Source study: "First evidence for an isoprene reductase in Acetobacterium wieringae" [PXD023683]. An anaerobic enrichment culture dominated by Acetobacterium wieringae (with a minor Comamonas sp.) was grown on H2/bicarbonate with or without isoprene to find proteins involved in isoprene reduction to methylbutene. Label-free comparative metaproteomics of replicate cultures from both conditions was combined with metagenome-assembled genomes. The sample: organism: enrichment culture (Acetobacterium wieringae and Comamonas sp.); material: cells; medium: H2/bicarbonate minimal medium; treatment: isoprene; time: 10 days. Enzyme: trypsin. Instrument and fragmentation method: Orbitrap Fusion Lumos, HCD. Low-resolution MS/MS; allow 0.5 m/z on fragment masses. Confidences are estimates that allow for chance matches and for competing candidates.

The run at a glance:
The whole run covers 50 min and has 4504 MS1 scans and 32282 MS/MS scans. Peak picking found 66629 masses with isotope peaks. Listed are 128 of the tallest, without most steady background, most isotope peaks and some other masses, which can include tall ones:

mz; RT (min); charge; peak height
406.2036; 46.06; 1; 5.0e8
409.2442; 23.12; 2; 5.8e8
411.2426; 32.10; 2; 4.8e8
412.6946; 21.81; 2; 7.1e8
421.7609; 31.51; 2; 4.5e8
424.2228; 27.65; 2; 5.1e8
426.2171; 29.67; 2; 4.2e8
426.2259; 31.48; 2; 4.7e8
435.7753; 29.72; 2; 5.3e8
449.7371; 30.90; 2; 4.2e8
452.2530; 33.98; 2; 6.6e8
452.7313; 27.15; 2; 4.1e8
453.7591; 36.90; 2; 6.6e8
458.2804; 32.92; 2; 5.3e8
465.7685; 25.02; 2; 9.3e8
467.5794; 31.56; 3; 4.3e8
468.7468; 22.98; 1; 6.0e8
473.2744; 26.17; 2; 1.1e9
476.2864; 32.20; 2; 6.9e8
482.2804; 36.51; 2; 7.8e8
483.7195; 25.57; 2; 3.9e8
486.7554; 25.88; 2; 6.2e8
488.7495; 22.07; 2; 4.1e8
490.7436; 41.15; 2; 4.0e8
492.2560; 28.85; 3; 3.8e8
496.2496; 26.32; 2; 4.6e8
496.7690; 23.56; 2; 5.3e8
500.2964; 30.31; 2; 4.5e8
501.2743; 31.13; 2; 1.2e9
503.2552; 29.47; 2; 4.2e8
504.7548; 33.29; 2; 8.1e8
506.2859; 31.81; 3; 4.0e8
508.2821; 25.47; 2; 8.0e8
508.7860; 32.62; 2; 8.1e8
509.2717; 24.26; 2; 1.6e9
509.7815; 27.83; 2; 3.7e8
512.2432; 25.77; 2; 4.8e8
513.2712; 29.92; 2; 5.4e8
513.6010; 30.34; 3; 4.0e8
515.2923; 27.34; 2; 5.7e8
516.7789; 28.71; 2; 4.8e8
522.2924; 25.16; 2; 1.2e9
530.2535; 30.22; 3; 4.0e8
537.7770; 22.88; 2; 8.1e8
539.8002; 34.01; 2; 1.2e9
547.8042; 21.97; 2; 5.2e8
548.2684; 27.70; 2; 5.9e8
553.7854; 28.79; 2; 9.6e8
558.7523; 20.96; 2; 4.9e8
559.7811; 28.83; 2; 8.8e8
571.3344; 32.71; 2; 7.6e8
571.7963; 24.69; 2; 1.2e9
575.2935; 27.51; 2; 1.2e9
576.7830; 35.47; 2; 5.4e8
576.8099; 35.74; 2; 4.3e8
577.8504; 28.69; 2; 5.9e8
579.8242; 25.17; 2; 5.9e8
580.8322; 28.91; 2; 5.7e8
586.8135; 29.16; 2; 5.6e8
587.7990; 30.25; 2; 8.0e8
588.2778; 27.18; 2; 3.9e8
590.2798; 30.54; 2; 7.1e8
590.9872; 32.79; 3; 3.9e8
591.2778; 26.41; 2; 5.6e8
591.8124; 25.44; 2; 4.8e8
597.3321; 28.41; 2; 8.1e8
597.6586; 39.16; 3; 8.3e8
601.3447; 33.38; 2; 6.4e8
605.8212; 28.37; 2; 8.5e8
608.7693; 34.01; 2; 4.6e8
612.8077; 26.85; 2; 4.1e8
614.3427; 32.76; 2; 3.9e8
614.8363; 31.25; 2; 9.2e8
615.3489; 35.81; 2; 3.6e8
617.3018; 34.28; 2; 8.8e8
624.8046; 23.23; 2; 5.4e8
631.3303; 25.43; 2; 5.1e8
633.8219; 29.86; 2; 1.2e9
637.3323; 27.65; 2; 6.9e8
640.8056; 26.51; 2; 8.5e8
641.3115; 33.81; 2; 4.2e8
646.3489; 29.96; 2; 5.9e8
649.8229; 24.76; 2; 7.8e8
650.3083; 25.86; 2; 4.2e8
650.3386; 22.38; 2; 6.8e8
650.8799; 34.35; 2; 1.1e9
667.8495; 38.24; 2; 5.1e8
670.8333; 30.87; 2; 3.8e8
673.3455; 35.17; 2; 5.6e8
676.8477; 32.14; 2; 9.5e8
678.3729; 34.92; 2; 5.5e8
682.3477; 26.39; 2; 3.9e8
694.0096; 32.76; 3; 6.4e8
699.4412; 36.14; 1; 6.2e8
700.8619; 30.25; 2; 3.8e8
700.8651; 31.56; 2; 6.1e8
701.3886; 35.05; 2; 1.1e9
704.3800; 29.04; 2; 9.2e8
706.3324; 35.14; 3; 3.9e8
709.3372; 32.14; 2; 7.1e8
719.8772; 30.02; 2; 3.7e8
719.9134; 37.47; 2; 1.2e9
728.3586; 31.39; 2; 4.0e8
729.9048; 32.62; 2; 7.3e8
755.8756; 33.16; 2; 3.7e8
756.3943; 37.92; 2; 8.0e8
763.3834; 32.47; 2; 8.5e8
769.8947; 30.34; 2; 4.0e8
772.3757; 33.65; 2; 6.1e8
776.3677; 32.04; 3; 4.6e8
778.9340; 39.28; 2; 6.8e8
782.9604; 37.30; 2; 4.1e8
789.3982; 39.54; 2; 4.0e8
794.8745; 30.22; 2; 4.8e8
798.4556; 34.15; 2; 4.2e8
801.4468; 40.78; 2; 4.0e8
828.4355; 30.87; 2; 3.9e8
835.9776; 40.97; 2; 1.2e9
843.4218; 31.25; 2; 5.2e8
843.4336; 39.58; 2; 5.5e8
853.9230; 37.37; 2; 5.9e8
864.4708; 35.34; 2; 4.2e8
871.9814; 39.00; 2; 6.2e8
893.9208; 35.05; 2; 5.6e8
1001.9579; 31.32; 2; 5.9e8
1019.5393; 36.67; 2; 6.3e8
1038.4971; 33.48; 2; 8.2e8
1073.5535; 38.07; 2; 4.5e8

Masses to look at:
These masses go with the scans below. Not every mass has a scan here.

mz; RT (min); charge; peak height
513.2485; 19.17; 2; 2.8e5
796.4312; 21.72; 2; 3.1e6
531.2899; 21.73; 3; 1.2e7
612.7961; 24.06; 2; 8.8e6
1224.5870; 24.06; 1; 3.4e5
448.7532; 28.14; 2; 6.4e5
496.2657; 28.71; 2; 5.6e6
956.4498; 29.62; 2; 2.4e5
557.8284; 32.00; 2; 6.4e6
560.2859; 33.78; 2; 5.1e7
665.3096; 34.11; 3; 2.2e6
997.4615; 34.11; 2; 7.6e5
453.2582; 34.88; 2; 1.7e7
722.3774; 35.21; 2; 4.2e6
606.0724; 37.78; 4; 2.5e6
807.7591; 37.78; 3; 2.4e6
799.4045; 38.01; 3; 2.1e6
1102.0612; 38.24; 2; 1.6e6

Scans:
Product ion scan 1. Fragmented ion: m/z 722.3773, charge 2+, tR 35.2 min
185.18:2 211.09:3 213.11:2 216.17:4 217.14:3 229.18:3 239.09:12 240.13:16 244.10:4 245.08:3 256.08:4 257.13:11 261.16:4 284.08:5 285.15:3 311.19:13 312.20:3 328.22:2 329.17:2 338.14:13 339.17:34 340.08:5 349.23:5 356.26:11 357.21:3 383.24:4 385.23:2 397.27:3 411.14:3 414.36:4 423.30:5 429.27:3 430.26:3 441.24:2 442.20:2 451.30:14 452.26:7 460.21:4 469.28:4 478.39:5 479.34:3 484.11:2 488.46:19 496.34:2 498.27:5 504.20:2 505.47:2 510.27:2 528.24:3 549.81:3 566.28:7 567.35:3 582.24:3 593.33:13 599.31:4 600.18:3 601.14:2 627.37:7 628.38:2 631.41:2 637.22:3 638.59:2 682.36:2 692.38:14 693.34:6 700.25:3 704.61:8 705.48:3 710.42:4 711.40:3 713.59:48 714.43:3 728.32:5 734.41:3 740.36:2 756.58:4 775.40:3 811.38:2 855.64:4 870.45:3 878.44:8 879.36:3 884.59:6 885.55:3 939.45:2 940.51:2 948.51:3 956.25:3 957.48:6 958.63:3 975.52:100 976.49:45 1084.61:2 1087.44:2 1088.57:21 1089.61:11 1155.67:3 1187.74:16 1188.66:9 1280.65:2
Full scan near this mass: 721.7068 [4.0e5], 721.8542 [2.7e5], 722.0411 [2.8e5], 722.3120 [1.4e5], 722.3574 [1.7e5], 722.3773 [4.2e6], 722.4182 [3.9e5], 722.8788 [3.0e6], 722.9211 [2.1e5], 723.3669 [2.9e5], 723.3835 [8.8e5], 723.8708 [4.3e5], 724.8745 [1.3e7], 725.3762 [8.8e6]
Ions assigned: 349.23 = y3 +TTK | 478.39 = y4 +E | 593.33 = y5 +D | 692.38 = y6 +V | 878.44 = y7 +W | 975.52 = y8 +P | 488.46 = y8++ | 1088.57 = y9 +L | 1187.74 = y10 +V | 257.13 = b2 +QQ | 356.26 = b3 +V | 469.28 = b4 +L | 566.28 = b5 +P | 957.48 = y8-H2O | 239.09 = b2-H2O | 240.13 = b2-NH3 | 338.14 = b3-H2O | 339.17 = b3-NH3 | 451.30 = b4-H2O | 734.41 = b6-H2O | 948.51 = b8-H2O | 1280.65 = b11-NH3 | 229.18 = a2 | 328.22 = a3 | 441.24 = a4 | 713.59 = parent-H2O++ | 357.21 = b3 13C | 567.35 = b5 13C | 693.34 = y6 13C | 879.36 = y7 13C | 958.63 = y8-H2O 13C | 976.49 = y8 13C | 1089.61 = y9 13C | 1188.66 = y10 13C
Rank 1: QQVLPWVDETTK
Certainty: 0.99

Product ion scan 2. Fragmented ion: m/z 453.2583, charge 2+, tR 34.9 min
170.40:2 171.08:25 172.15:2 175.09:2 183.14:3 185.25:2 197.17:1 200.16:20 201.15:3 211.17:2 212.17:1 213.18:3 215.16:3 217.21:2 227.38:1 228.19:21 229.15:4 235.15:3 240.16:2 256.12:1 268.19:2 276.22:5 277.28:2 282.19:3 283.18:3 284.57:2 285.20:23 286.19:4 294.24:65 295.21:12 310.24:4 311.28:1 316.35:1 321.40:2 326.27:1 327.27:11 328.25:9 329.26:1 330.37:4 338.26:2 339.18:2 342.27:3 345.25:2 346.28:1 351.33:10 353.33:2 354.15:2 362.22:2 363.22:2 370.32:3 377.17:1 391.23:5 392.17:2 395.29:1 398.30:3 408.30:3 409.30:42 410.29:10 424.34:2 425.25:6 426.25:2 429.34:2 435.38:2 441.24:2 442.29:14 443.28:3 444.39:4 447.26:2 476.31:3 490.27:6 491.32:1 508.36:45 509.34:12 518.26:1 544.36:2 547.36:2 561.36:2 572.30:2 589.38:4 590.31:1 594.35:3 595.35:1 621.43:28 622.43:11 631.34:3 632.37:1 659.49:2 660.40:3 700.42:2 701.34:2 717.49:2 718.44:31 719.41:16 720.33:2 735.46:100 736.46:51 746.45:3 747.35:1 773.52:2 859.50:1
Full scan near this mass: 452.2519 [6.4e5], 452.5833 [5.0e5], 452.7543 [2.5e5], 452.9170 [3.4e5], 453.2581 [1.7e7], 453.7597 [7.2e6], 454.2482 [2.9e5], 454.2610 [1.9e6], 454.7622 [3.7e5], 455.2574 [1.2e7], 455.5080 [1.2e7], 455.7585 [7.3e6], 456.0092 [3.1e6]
Ions assigned: 294.24 = y2 +FK | 409.30 = y3 +D | 508.36 = y4 +V | 621.43 = y5 +L | 735.46 = y6 +N | 171.08 = b2 +GI | 285.20 = b3 +N | 398.30 = b4 +L | 276.22 = y2-H2O | 391.23 = y3-H2O | 490.27 = y4-H2O | 717.49 = y6-H2O | 718.44 = y6-NH3 | 594.35 = b6-H2O | 370.32 = a4 | 410.29 = y3 13C | 509.34 = y4 13C | 622.43 = y5 13C | 719.41 = y6-NH3 13C | 736.46 = y6 13C
Rank 1: GINLVDFK
Certainty: 0.99

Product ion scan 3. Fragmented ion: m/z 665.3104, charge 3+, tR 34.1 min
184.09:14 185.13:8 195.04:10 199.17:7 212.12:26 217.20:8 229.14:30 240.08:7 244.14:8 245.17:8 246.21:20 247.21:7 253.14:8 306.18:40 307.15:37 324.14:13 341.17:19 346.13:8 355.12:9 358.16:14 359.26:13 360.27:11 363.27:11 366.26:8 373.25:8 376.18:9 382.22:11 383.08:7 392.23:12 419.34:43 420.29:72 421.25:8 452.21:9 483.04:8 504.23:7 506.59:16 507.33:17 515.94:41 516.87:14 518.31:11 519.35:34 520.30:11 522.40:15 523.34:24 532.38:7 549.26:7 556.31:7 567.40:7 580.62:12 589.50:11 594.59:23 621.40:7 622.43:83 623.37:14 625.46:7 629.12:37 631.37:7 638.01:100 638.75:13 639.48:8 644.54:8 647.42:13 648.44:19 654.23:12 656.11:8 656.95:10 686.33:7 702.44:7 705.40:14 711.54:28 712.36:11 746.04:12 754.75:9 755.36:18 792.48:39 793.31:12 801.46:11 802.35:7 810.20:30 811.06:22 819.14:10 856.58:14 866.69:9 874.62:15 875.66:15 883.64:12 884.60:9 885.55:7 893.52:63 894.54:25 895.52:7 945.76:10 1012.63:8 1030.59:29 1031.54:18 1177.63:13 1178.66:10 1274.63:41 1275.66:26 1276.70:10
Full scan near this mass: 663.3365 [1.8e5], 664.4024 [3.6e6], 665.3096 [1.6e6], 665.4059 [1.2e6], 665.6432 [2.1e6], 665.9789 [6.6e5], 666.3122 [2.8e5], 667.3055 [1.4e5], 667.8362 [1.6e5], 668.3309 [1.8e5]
Ions assigned: 363.27 = y3 +STR | 519.35 = y5 +GV | 705.40 = y6 +W | 792.48 = y7 +S | 893.52 = y8 +T | 1030.59 = y9 +H | 515.94 = y9++ | 1177.63 = y10 +F | 1274.63 = y11 +P | 638.01 = y11++ | 711.54 = y12++ +F | 819.14 = y14++ +QS | 883.64 = y15++ +E | 229.14 = b2 +NN | 358.16 = b3 +E | 483.04 = b8++ | 212.12 = b2-NH3 | 341.17 = b3-NH3 | 556.31 = b5-NH3 | 589.50 = y10++ or y15+++ | 520.30 = y5 13C | 793.31 = y7 13C | 894.54 = y8 13C | 1031.54 = y9 13C | 1178.66 = y10 13C | 1275.66 = y11 13C
Rank 1: NNEQSFPFHTSWGVSTR
Certainty: 0.98

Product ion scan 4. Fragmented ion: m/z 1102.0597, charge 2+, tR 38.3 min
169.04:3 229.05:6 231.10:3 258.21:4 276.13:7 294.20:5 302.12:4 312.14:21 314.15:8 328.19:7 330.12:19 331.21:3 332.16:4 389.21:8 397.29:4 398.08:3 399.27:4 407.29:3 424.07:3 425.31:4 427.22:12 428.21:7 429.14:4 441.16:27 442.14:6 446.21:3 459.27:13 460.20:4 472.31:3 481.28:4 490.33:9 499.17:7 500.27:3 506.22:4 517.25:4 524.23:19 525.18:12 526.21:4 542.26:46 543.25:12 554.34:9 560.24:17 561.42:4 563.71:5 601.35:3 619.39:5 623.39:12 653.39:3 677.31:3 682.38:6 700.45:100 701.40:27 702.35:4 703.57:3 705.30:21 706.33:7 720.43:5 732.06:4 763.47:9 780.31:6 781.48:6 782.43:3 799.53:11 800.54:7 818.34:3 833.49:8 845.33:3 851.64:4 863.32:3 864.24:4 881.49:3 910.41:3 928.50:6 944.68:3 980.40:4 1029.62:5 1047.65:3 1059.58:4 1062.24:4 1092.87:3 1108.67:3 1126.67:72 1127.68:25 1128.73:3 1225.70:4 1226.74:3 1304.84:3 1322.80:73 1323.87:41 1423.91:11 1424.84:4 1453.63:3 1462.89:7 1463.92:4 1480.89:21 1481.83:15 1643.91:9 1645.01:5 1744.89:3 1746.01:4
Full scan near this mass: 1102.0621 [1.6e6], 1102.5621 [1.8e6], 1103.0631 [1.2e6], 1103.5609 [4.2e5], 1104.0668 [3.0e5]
Ions assigned: 276.13 = y2 +EK | 389.21 = y3 +I | 490.33 = y4 +T | 700.45 = y6 +PL | 799.53 = y7 +V | 1029.62 = y9 +TE | 1126.67 = y10 +P | 1225.70 = y11 +V | 1322.80 = y12 +P | 1423.91 = y13 +T | 1480.89 = y14 +G | 1643.91 = y15 +Y | 1744.89 = y16 +T | 229.05 = b2 +[Carbamyl]-AN | 330.12 = b3 +T | 459.27 = b4 +E | 560.24 = b5 +T | 780.31 = b7 +YG | 881.49 = b8 +T | 258.21 = y2-H2O | 472.31 = y4-H2O | 682.38 = y6-H2O | 781.48 = y7-H2O | 1108.67 = y10-H2O | 1304.84 = y12-H2O | 1462.89 = y14-H2O | 312.14 = b3-H2O | 441.16 = b4-H2O | 542.26 = b5-H2O | 705.30 = b6-H2O | 863.32 = b8-H2O | 1059.58 = b10-H2O | 302.12 = a3 | 460.20 = b4 13C | 561.42 = b5 13C | 701.40 = y6 13C | 800.54 = y7 13C | 1127.68 = y10 13C | 1226.74 = y11 13C | 1323.87 = y12 13C | 1424.84 = y13 13C | 1481.83 = y14 13C | 1645.01 = y15 13C | 1746.01 = y16 13C
Rank 1: [Carbamyl]-ANTETYGTPVPTEVPLTIEK
Certainty: 0.85

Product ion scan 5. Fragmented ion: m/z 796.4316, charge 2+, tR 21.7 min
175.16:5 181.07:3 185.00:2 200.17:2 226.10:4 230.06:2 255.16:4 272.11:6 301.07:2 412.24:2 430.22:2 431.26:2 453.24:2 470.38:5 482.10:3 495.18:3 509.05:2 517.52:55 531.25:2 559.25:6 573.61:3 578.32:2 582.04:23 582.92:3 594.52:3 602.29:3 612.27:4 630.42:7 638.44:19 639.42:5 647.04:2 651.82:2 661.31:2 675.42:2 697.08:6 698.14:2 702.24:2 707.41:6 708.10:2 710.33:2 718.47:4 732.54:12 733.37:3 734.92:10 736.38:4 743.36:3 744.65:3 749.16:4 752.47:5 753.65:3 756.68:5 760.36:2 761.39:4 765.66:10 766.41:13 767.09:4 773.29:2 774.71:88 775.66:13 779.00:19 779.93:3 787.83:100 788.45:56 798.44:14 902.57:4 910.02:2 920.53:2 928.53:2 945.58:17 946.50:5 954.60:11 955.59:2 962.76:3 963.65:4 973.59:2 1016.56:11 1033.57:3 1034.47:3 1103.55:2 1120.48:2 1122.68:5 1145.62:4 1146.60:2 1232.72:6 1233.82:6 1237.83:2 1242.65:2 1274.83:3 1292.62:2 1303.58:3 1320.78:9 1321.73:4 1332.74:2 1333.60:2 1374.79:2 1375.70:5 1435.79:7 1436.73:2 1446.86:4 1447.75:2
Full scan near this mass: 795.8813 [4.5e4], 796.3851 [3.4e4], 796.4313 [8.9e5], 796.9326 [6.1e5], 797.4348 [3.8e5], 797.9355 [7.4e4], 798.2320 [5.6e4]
Ions assigned: 175.16 = y1 +R | 272.11 = y2 +P | 470.38 = y4 +PT | 638.44 = y6 +PA | 962.76 = y9 +PAR | 517.52 = y10++ +A | 582.04 = y11++ +E | 697.08 = y13++ +TE | 732.54 = y14++ +A | 200.17 = b2 +KA | 559.25 = b5 +TEE | 630.42 = b6 +A | 798.44 = b8 +PA | 954.60 = b9 +R | 1122.68 = b11 +PA | 1320.78 = b13 +PT | 255.16 = y2-NH3 | 945.58 = y9-NH3 | 1016.56 = y10-NH3 | 1145.62 = y11-NH3 | 1374.79 = y13-H2O | 1375.70 = y13-NH3 | 1446.86 = y14-NH3 | 412.24 = b4-H2O | 602.29 = a6 | 787.83 = parent-H2O++ | 639.42 = y6 13C | 946.50 = y9-NH3 13C | 955.59 = b9 13C | 1146.60 = y11-NH3 13C | 1321.73 = b13 13C | 1447.75 = y14-NH3 13C
Rank 1: KATEEAPARPAPTPR
Certainty: 0.99

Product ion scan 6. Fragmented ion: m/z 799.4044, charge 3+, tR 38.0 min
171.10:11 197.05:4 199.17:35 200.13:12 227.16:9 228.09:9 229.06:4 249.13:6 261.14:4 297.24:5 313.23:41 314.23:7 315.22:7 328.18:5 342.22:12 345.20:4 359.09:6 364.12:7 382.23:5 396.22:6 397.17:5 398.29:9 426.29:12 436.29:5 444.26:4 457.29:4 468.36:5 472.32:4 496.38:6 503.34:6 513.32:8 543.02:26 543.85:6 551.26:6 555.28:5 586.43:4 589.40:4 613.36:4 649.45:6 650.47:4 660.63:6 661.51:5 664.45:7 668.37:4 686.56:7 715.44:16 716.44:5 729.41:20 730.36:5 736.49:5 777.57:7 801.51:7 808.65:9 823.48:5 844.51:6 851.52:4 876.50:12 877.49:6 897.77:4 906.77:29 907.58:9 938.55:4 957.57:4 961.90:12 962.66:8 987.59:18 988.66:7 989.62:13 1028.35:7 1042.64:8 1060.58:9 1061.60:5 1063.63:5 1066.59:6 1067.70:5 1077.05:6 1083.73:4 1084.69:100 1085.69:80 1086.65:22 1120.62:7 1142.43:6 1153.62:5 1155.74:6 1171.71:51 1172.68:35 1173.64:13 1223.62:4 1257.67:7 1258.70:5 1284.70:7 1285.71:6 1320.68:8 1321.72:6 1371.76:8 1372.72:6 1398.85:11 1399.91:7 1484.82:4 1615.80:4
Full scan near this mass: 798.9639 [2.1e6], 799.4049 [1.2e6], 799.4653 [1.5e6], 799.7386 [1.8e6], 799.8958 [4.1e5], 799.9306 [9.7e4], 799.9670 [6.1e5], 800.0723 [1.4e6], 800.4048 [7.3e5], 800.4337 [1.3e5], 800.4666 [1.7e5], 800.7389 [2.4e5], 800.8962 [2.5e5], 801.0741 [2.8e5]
Ions assigned: 503.34 = y5 | 729.41 = y7 +PE | 876.50 = y8 +F | 989.62 = y9 +I | 1120.62 = y10 +M | 1257.67 = y11 +H | 1371.76 = y12 +N | 686.56 = y12++ | 1484.82 = y13 +I | 1615.80 = y14 +M | 808.65 = y14++ | 906.77 = y16++ +PV | 227.16 = b2 +II | 342.22 = b3 +D | 457.29 = b4 +D | 664.45 = b6-H2O | 199.17 = a2 | 961.90 = y17-H2O++ or y17-NH3++ | 730.36 = y7 13C | 877.49 = y8 13C | 1372.72 = y12 13C
Rank 1: IIDDQPVMINHMIFPEGEGLK
Certainty: 0.99

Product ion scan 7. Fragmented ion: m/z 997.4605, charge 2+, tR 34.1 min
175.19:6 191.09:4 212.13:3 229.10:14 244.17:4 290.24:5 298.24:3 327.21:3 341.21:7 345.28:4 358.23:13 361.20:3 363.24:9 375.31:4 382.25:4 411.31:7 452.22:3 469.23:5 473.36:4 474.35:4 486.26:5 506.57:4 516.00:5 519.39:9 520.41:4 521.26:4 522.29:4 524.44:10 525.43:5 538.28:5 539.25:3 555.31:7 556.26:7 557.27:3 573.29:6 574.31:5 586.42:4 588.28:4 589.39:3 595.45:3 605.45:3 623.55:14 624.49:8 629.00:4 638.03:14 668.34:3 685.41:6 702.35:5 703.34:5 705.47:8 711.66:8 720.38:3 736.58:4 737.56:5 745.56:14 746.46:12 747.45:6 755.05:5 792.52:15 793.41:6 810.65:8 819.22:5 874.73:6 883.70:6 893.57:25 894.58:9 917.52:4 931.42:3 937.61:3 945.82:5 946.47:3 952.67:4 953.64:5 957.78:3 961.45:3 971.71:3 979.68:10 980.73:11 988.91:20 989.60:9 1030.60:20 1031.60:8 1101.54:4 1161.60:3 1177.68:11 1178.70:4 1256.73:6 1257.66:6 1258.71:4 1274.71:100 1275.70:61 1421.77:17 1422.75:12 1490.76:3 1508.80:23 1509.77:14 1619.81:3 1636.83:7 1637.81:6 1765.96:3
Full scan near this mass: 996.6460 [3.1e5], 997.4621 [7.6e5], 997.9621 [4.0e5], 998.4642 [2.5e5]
The same neutral mass as scan 3, in a different charge state and at about the same time. Shared peaks include that scan's y8, y9, y9++, y10, y11, y11++, y12++ and y15++.
Ions assigned: 175.19 = y1 +R | 363.24 = y3 +ST | 519.39 = y5 +GV | 705.47 = y6 +W | 792.52 = y7 +S | 893.57 = y8 +T | 1030.60 = y9 +H | 516.00 = y9++ | 1177.68 = y10 +F | 1274.71 = y11 +P | 638.03 = y11++ | 1421.77 = y12 +F | 711.66 = y12++ | 1508.80 = y13 +S | 755.05 = y13++ | 1636.83 = y14 +Q | 1765.96 = y15 +E | 883.70 = y15++ | 229.10 = b2 +NN | 358.23 = b3 +E | 486.26 = b4 +Q | 573.29 = b5 +S | 720.38 = b6 +F | 1101.54 = b9 +PFH | 345.28 = y3-H2O | 1256.73 = y11-H2O | 1257.66 = y11-NH3 | 1490.76 = y13-H2O | 1619.81 = y14-NH3 | 212.13 = b2-NH3 | 341.21 = b3-NH3 | 469.23 = b4-NH3 | 555.31 = b5-H2O | 556.26 = b5-NH3 | 702.35 = b6-H2O | 946.47 = b8-H2O | 520.41 = y5 13C | 557.27 = b5-NH3 13C | 793.41 = y7 13C | 894.58 = y8 13C | 1031.60 = y9 13C | 1178.70 = y10 13C | 1258.71 = y11-NH3 13C | 1275.70 = y11 13C | 1422.75 = y12 13C | 1509.77 = y13 13C | 1637.81 = y14 13C
Rank 1: NNEQSFPFHTSWGVSTR
Certainty: 0.99

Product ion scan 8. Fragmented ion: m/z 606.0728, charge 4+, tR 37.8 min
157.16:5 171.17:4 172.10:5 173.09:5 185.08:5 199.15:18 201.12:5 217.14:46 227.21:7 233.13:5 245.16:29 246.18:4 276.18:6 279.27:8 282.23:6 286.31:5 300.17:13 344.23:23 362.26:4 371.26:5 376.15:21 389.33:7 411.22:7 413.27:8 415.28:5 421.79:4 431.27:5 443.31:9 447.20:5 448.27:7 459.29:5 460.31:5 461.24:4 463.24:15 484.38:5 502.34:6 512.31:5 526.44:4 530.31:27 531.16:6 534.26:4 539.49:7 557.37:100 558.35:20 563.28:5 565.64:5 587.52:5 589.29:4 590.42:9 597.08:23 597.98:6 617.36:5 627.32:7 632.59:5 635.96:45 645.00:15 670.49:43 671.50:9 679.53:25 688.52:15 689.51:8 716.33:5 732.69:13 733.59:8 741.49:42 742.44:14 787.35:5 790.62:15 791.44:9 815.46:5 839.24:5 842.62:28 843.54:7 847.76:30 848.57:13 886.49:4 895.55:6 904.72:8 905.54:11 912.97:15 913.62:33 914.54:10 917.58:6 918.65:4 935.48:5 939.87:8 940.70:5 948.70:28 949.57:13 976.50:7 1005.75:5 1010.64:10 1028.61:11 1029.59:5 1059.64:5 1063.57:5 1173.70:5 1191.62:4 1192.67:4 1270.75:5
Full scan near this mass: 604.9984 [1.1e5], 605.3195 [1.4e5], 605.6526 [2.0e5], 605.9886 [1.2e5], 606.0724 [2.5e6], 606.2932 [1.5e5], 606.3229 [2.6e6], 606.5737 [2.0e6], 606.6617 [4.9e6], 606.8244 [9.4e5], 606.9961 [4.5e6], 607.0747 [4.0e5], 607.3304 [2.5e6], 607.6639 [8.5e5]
Ions assigned: 362.26 = y3 +SKK | 590.42 = y5 +EV | 917.58 = y8 +DLV | 790.62 = y14++ | 847.76 = y15++ +N | 912.97 = y16++ +M | 948.70 = y17++ +A | 670.49 = y18+++ +L | 227.21 = b2 +IL | 413.27 = b4 +AD | 526.44 = b5 +L | 842.62 = b8 +AMN | 344.23 = y3-H2O | 443.31 = y4-H2O | 1028.61 = y9-NH3 | 199.15 = a2 | 732.69 = y20+++ or y13++ | 843.54 = b8 13C | 918.65 = y8 13C | 1029.59 = y9-NH3 13C
Rank 1: ILADLAMNDSNAFKDLVEVSKK
Certainty: 0.99

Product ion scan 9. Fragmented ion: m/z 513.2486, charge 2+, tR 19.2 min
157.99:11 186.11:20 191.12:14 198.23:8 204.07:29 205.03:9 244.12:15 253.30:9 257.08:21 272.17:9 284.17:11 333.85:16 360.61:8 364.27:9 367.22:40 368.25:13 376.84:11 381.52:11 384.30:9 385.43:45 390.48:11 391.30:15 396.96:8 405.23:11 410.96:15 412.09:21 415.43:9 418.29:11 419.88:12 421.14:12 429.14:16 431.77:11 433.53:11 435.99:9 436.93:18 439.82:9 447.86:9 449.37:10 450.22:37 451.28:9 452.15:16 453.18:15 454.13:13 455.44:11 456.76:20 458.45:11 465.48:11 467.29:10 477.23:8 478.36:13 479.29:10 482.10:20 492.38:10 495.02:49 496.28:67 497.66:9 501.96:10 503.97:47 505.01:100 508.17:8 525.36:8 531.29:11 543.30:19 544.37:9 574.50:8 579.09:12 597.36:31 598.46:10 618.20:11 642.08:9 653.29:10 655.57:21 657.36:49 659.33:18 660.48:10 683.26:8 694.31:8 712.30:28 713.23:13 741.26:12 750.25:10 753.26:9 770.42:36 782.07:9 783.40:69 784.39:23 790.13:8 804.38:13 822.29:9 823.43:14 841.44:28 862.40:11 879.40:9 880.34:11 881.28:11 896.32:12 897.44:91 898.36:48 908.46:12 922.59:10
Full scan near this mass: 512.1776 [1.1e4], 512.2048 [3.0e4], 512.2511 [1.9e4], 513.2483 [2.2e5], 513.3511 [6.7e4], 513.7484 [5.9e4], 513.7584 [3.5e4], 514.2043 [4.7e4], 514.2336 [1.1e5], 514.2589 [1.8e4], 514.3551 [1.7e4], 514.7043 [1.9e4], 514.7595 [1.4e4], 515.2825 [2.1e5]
Ions assigned: 204.07 = y2 +GK | 367.22 = y3 +Y | 496.28 = y4 +E | 597.36 = y5 +T | 712.30 = y6 +D | 783.40 = y7 +A | 897.44 = y8 +N | 429.14 = b4 | 659.33 = b6 +TE | 879.40 = b8 +YG | 186.11 = y2-H2O | 694.31 = y6-H2O | 804.38 = b7-H2O | 862.40 = b8-NH3 | 503.97 = parent-H2O++ | 368.25 = y3 13C | 598.46 = y5 13C | 660.48 = b6 13C | 713.23 = y6 13C | 784.39 = y7 13C | 898.36 = y8 13C
Rank 1: KNADTEYGK
Certainty: 0.99

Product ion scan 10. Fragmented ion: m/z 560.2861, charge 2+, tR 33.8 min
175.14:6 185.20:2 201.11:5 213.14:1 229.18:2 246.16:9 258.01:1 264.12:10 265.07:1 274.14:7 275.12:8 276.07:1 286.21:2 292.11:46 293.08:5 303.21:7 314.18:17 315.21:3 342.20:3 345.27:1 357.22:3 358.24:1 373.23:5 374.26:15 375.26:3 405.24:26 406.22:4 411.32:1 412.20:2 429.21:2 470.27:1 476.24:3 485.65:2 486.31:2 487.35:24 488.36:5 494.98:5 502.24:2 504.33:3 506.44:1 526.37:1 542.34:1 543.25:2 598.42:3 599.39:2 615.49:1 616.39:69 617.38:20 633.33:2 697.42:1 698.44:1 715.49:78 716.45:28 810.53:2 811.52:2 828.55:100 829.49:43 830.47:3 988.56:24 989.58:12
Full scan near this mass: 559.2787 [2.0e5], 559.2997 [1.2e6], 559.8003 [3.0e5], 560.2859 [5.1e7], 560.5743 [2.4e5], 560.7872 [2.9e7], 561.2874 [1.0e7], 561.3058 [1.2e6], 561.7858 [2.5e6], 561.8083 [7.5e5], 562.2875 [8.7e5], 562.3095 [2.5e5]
Ions assigned: 175.14 = y1 +R | 246.16 = y2 +A | 303.21 = y3 +G | 374.26 = y4 +A | 487.35 = y5 +I | 616.39 = y6 +E | 715.49 = y7 +V | 828.55 = y8 +L | 988.56 = y9 +C[Carbamidomethyl] | 494.98 = y9++ | 292.11 = b2 +MC[Carbamidomethyl] | 405.24 = b3 +L | 504.33 = b4 +V | 633.33 = b5 +E | 229.18 = y2-NH3 | 357.22 = y4-NH3 | 598.42 = y6-H2O | 274.14 = b2-H2O | 275.12 = b2-NH3 | 264.12 = a2 | 476.24 = a4 | 375.26 = y4 13C | 406.22 = b3 13C | 488.36 = y5 13C | 617.38 = y6 13C | 716.45 = y7 13C | 829.49 = y8 13C | 989.58 = y9 13C
Rank 1: MC[Carbamidomethyl]LVEIAGAR
Certainty: 0.99

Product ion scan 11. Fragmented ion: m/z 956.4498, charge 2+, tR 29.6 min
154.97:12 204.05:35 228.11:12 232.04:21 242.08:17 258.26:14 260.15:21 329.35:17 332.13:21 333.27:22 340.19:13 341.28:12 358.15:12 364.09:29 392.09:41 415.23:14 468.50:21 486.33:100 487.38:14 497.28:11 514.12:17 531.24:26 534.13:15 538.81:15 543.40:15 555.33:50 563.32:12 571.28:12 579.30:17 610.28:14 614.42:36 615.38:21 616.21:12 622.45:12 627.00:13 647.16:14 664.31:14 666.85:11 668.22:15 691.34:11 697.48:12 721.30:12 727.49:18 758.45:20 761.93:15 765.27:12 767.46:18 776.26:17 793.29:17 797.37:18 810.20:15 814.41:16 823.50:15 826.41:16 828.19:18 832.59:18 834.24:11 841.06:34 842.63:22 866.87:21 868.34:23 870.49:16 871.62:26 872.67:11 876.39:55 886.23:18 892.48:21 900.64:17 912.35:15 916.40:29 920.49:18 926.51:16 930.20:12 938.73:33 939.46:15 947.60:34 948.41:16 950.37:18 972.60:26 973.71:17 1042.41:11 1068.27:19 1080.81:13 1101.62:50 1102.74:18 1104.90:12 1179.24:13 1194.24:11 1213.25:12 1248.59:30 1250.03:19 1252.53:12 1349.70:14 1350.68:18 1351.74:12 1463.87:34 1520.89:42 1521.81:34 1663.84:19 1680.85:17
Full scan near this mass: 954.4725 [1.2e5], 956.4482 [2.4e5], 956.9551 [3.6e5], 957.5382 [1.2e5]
Ions assigned: 260.15 = y2 +LK | 486.33 = y4 +PE | 614.42 = y5 +K | 727.49 = y6 +I | 814.41 = y7 +S | 871.62 = y8 +G | 972.60 = y9 +T | 1101.62 = y10 +E | 1248.59 = y11 +F | 1349.70 = y12 +T | 1463.87 = y13 +N | 1520.89 = y14 +G | 1680.85 = y15 +C[Carbamidomethyl] | 841.06 = y15++ | 876.39 = y16++ +A | 232.04 = b2 +C[Carbamidomethyl]A | 392.09 = b3 +C[Carbamidomethyl] | 563.32 = b5 +GN | 664.31 = b6 +T | 1663.84 = y15-NH3 | 647.16 = b6-NH3 | 793.29 = b7-H2O | 204.05 = a2 | 364.09 = a3 | 947.60 = parent-H2O++ | 487.38 = y4 13C | 872.67 = y8 13C | 973.71 = y9 13C | 1102.74 = y10 13C | 1521.81 = y14 13C
Rank 1: C[Carbamidomethyl]AC[Carbamidomethyl]GNTFETGSIKPELK
Certainty: 0.99

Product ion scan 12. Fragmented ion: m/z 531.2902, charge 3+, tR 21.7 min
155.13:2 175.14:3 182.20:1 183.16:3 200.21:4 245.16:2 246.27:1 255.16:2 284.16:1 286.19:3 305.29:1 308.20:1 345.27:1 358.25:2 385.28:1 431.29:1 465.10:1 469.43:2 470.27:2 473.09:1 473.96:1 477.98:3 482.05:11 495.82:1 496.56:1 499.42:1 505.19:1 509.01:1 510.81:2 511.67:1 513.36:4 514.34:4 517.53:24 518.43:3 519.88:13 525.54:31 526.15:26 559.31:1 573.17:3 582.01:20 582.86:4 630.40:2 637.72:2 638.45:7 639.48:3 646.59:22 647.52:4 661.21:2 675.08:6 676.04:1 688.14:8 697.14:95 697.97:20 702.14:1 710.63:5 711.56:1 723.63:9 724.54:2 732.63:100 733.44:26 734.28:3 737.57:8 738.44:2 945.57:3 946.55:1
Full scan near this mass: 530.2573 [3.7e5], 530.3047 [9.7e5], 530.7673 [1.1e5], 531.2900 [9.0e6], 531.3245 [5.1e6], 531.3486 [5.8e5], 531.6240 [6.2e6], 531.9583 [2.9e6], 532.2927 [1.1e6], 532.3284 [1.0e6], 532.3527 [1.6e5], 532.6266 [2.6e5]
The same neutral mass as scan 5, in a different charge state and at about the same time. Shared peaks include scan 5's b2, y1, y4, y6, y11++, y13++ and y14++.
Ions assigned: 175.14 = y1 +R | 470.27 = y4 +PTP | 638.45 = y6 +PA | 482.05 = y9++ +PAR | 582.01 = y11++ +EA | 646.59 = y12++ +E | 697.14 = y13++ +T | 732.63 = y14++ +A | 200.21 = b2 +KA | 477.98 = b9++ | 526.15 = b10++ +P | 945.57 = y9-NH3 | 723.63 = y14-H2O++ | 183.16 = b2-NH3 | 517.53 = y10++ or b10-H2O++ | 525.54 = parent-H2O+++ | 639.48 = y6 13C | 946.55 = y9-NH3 13C
Rank 1: KATEEAPARPAPTPR
Certainty: 0.99

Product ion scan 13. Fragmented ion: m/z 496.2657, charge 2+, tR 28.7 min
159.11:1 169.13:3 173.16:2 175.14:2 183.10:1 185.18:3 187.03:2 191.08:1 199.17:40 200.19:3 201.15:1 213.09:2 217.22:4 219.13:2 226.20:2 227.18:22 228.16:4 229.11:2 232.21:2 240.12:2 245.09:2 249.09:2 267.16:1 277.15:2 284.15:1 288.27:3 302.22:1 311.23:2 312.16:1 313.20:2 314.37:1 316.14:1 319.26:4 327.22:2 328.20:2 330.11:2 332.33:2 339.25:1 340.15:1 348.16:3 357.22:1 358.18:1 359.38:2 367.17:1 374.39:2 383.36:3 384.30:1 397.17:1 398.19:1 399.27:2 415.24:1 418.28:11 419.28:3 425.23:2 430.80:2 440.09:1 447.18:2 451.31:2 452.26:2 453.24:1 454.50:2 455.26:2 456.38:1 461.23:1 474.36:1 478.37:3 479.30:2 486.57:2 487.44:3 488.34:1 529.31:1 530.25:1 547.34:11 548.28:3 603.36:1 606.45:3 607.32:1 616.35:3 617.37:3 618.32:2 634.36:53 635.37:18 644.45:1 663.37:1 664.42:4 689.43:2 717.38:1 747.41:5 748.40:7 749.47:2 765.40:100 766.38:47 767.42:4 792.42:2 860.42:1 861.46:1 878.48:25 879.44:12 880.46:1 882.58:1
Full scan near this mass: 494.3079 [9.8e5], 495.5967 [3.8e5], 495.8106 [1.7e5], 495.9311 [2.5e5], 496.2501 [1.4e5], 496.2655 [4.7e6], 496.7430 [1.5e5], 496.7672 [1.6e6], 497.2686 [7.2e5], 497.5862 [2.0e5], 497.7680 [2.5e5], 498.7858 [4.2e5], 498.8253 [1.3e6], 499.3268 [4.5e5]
Ions assigned: 175.14 = y1 +R | 319.26 = y3 +SG | 418.28 = y4 +V | 547.34 = y5 +E | 634.36 = y6 +S | 765.40 = y7 +M | 383.36 = y7++ | 878.48 = y8 +L | 227.18 = b2 +IL | 616.35 = y6-H2O | 617.37 = y6-NH3 | 747.41 = y7-H2O | 748.40 = y7-NH3 | 199.17 = a2 | 487.44 = parent-H2O++ | 419.28 = y4 13C | 548.28 = y5 13C | 618.32 = y6-NH3 13C | 635.37 = y6 13C | 749.47 = y7-NH3 13C | 766.38 = y7 13C | 879.44 = y8 13C
Rank 1: ILMSEVSGR
Certainty: 0.99

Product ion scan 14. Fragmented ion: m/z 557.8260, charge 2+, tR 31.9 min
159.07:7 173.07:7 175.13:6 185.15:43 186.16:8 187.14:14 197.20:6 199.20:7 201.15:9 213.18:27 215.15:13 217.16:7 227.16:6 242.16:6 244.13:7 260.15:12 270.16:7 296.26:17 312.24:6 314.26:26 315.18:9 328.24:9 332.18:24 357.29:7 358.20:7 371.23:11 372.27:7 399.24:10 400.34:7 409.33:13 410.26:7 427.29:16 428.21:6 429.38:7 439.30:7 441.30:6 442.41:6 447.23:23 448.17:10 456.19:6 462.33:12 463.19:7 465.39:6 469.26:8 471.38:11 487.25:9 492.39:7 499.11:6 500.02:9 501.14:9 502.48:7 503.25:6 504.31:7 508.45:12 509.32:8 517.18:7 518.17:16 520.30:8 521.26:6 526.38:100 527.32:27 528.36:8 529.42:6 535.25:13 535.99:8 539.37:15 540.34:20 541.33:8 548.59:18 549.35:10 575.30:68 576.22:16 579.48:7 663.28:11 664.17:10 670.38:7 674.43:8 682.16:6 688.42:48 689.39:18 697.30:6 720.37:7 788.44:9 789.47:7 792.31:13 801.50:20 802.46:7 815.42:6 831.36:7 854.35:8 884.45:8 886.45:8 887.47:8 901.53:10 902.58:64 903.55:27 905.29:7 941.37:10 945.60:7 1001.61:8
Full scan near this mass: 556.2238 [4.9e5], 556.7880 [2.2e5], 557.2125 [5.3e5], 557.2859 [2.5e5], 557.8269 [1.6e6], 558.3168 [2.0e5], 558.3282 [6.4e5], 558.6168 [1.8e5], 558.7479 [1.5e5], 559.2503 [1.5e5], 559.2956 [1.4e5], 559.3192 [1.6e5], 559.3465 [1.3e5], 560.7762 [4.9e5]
Ions assigned: 332.18 = y4 | 447.23 = y5 +N[Deamidated] | 518.17 = y6 +A | 575.30 = y7 +G | 688.42 = y8 +I | 801.50 = y9 +L | 902.58 = y10 +T | 1001.61 = y11 +V | 213.18 = b2 +IV | 314.26 = b3 +T | 427.29 = b4 +L | 540.34 = b5 +I | 187.14 = y2-NH3 | 670.38 = y8-H2O | 884.45 = y10-H2O | 296.26 = b3-H2O | 409.33 = b4-H2O | 579.48 = b6-H2O | 185.15 = a2 | 399.24 = a4 | 428.21 = b4 13C | 541.33 = b5 13C | 576.22 = y7 13C | 689.39 = y8 13C | 802.46 = y9 13C | 903.55 = y10 13C
Rank 1: IVTLIGAN[Deamidated]GAGK
Certainty: 0.50
Not ruled out: IVTLLGAN[Deamidated]GAGK [0.50]
The sequence fits with Ile and with Leu.

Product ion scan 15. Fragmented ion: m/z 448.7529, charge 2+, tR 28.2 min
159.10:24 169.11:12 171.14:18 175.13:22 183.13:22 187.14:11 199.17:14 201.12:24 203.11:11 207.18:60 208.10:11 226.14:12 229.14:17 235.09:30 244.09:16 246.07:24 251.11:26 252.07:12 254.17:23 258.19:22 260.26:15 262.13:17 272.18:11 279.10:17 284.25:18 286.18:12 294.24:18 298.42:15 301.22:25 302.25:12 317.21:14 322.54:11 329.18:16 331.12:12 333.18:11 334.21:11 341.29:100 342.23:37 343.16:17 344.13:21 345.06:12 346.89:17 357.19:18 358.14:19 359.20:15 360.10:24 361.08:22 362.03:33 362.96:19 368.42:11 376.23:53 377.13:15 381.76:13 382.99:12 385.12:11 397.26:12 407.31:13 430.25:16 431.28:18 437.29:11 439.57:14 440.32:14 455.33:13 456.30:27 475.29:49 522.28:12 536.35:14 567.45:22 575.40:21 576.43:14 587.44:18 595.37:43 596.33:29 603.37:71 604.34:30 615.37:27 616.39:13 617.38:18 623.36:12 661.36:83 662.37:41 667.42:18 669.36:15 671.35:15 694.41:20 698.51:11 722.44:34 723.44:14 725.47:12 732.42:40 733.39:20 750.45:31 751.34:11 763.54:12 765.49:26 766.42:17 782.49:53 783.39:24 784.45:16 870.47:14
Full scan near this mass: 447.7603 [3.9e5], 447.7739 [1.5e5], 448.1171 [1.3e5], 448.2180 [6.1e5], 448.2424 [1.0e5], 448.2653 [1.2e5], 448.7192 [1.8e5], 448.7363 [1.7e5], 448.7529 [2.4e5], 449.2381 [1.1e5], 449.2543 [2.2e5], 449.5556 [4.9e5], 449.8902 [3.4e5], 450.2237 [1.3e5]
Ions assigned: no ion series assigned
Rank 1: no confident match

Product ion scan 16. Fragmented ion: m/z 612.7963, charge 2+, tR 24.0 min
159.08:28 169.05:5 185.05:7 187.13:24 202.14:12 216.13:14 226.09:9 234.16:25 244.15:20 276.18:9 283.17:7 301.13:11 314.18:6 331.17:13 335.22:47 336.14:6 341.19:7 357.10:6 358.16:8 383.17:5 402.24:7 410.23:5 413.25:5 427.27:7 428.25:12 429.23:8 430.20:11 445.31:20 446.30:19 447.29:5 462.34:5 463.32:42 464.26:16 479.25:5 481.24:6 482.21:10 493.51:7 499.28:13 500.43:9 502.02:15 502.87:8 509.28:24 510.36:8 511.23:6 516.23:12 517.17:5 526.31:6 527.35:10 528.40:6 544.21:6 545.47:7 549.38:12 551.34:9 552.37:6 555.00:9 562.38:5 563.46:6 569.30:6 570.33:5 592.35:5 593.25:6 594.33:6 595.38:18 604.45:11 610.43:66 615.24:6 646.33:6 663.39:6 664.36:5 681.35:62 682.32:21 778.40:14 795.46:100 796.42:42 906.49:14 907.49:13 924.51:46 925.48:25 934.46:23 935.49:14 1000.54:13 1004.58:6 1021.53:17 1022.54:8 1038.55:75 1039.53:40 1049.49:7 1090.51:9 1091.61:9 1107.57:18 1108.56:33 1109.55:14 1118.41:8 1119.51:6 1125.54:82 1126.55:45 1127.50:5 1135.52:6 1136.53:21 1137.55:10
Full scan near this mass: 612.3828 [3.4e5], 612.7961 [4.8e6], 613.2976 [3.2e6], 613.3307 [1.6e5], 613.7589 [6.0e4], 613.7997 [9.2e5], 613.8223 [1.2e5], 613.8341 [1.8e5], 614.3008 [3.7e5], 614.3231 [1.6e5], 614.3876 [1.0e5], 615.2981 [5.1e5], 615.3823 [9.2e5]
Ions assigned: 234.16 = y2 +SK | 335.22 = y3 +T | 463.32 = y4 +Q | 610.43 = y5 +F | 681.35 = y6 +A | 341.19 = y6++ | 795.46 = y7 +N | 924.51 = y8 +E | 1038.55 = y9 +N | 1125.54 = y10 +S | 563.46 = y10++ | 187.13 = b2 +VS | 301.13 = b3 +N | 430.20 = b4 +E | 544.21 = b5 +N | 615.24 = b6 +A | 216.13 = y2-H2O | 445.31 = y4-H2O | 592.35 = y5-H2O | 593.25 = y5-NH3 | 663.39 = y6-H2O | 778.40 = y7-NH3 | 906.49 = y8-H2O | 1021.53 = y9-NH3 | 1107.57 = y10-H2O | 1108.56 = y10-NH3 | 169.05 = b2-H2O | 283.17 = b3-H2O | 413.25 = b4-NH3 | 526.31 = b5-H2O | 527.35 = b5-NH3 | 159.08 = a2 | 402.24 = a4 | 464.26 = y4 13C | 682.32 = y6 13C | 796.42 = y7 13C | 925.48 = y8 13C | 1022.54 = y9-NH3 13C | 1039.53 = y9 13C | 1109.55 = y10-NH3 13C | 1126.55 = y10 13C
Rank 1: VSNENAFQTSK
Certainty: 0.99

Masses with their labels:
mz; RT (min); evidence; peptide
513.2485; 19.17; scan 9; KNADTEYGK
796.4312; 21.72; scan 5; KATEEAPARPAPTPR
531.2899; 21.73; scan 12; KATEEAPARPAPTPR
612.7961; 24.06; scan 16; VSNENAFQTSK
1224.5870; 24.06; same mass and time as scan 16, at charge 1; VSNENAFQTSK
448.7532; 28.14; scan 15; no label
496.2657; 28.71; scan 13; ILMSEVSGR
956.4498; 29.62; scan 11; C[Carbamidomethyl]AC[Carbamidomethyl]GNTFETGSIKPELK
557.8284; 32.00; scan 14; IVTLIGAN[Deamidated]GAGK (I or L uncertain)
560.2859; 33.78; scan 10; MC[Carbamidomethyl]LVEIAGAR
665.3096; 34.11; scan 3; NNEQSFPFHTSWGVSTR
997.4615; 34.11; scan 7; NNEQSFPFHTSWGVSTR
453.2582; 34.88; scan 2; GINLVDFK
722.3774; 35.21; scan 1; QQVLPWVDETTK
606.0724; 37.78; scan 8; ILADLAMNDSNAFKDLVEVSKK
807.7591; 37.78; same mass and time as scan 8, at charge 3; ILADLAMNDSNAFKDLVEVSKK
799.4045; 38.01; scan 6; IIDDQPVMINHMIFPEGEGLK
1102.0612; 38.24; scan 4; [Carbamyl]-ANTETYGTPVPTEVPLTIEK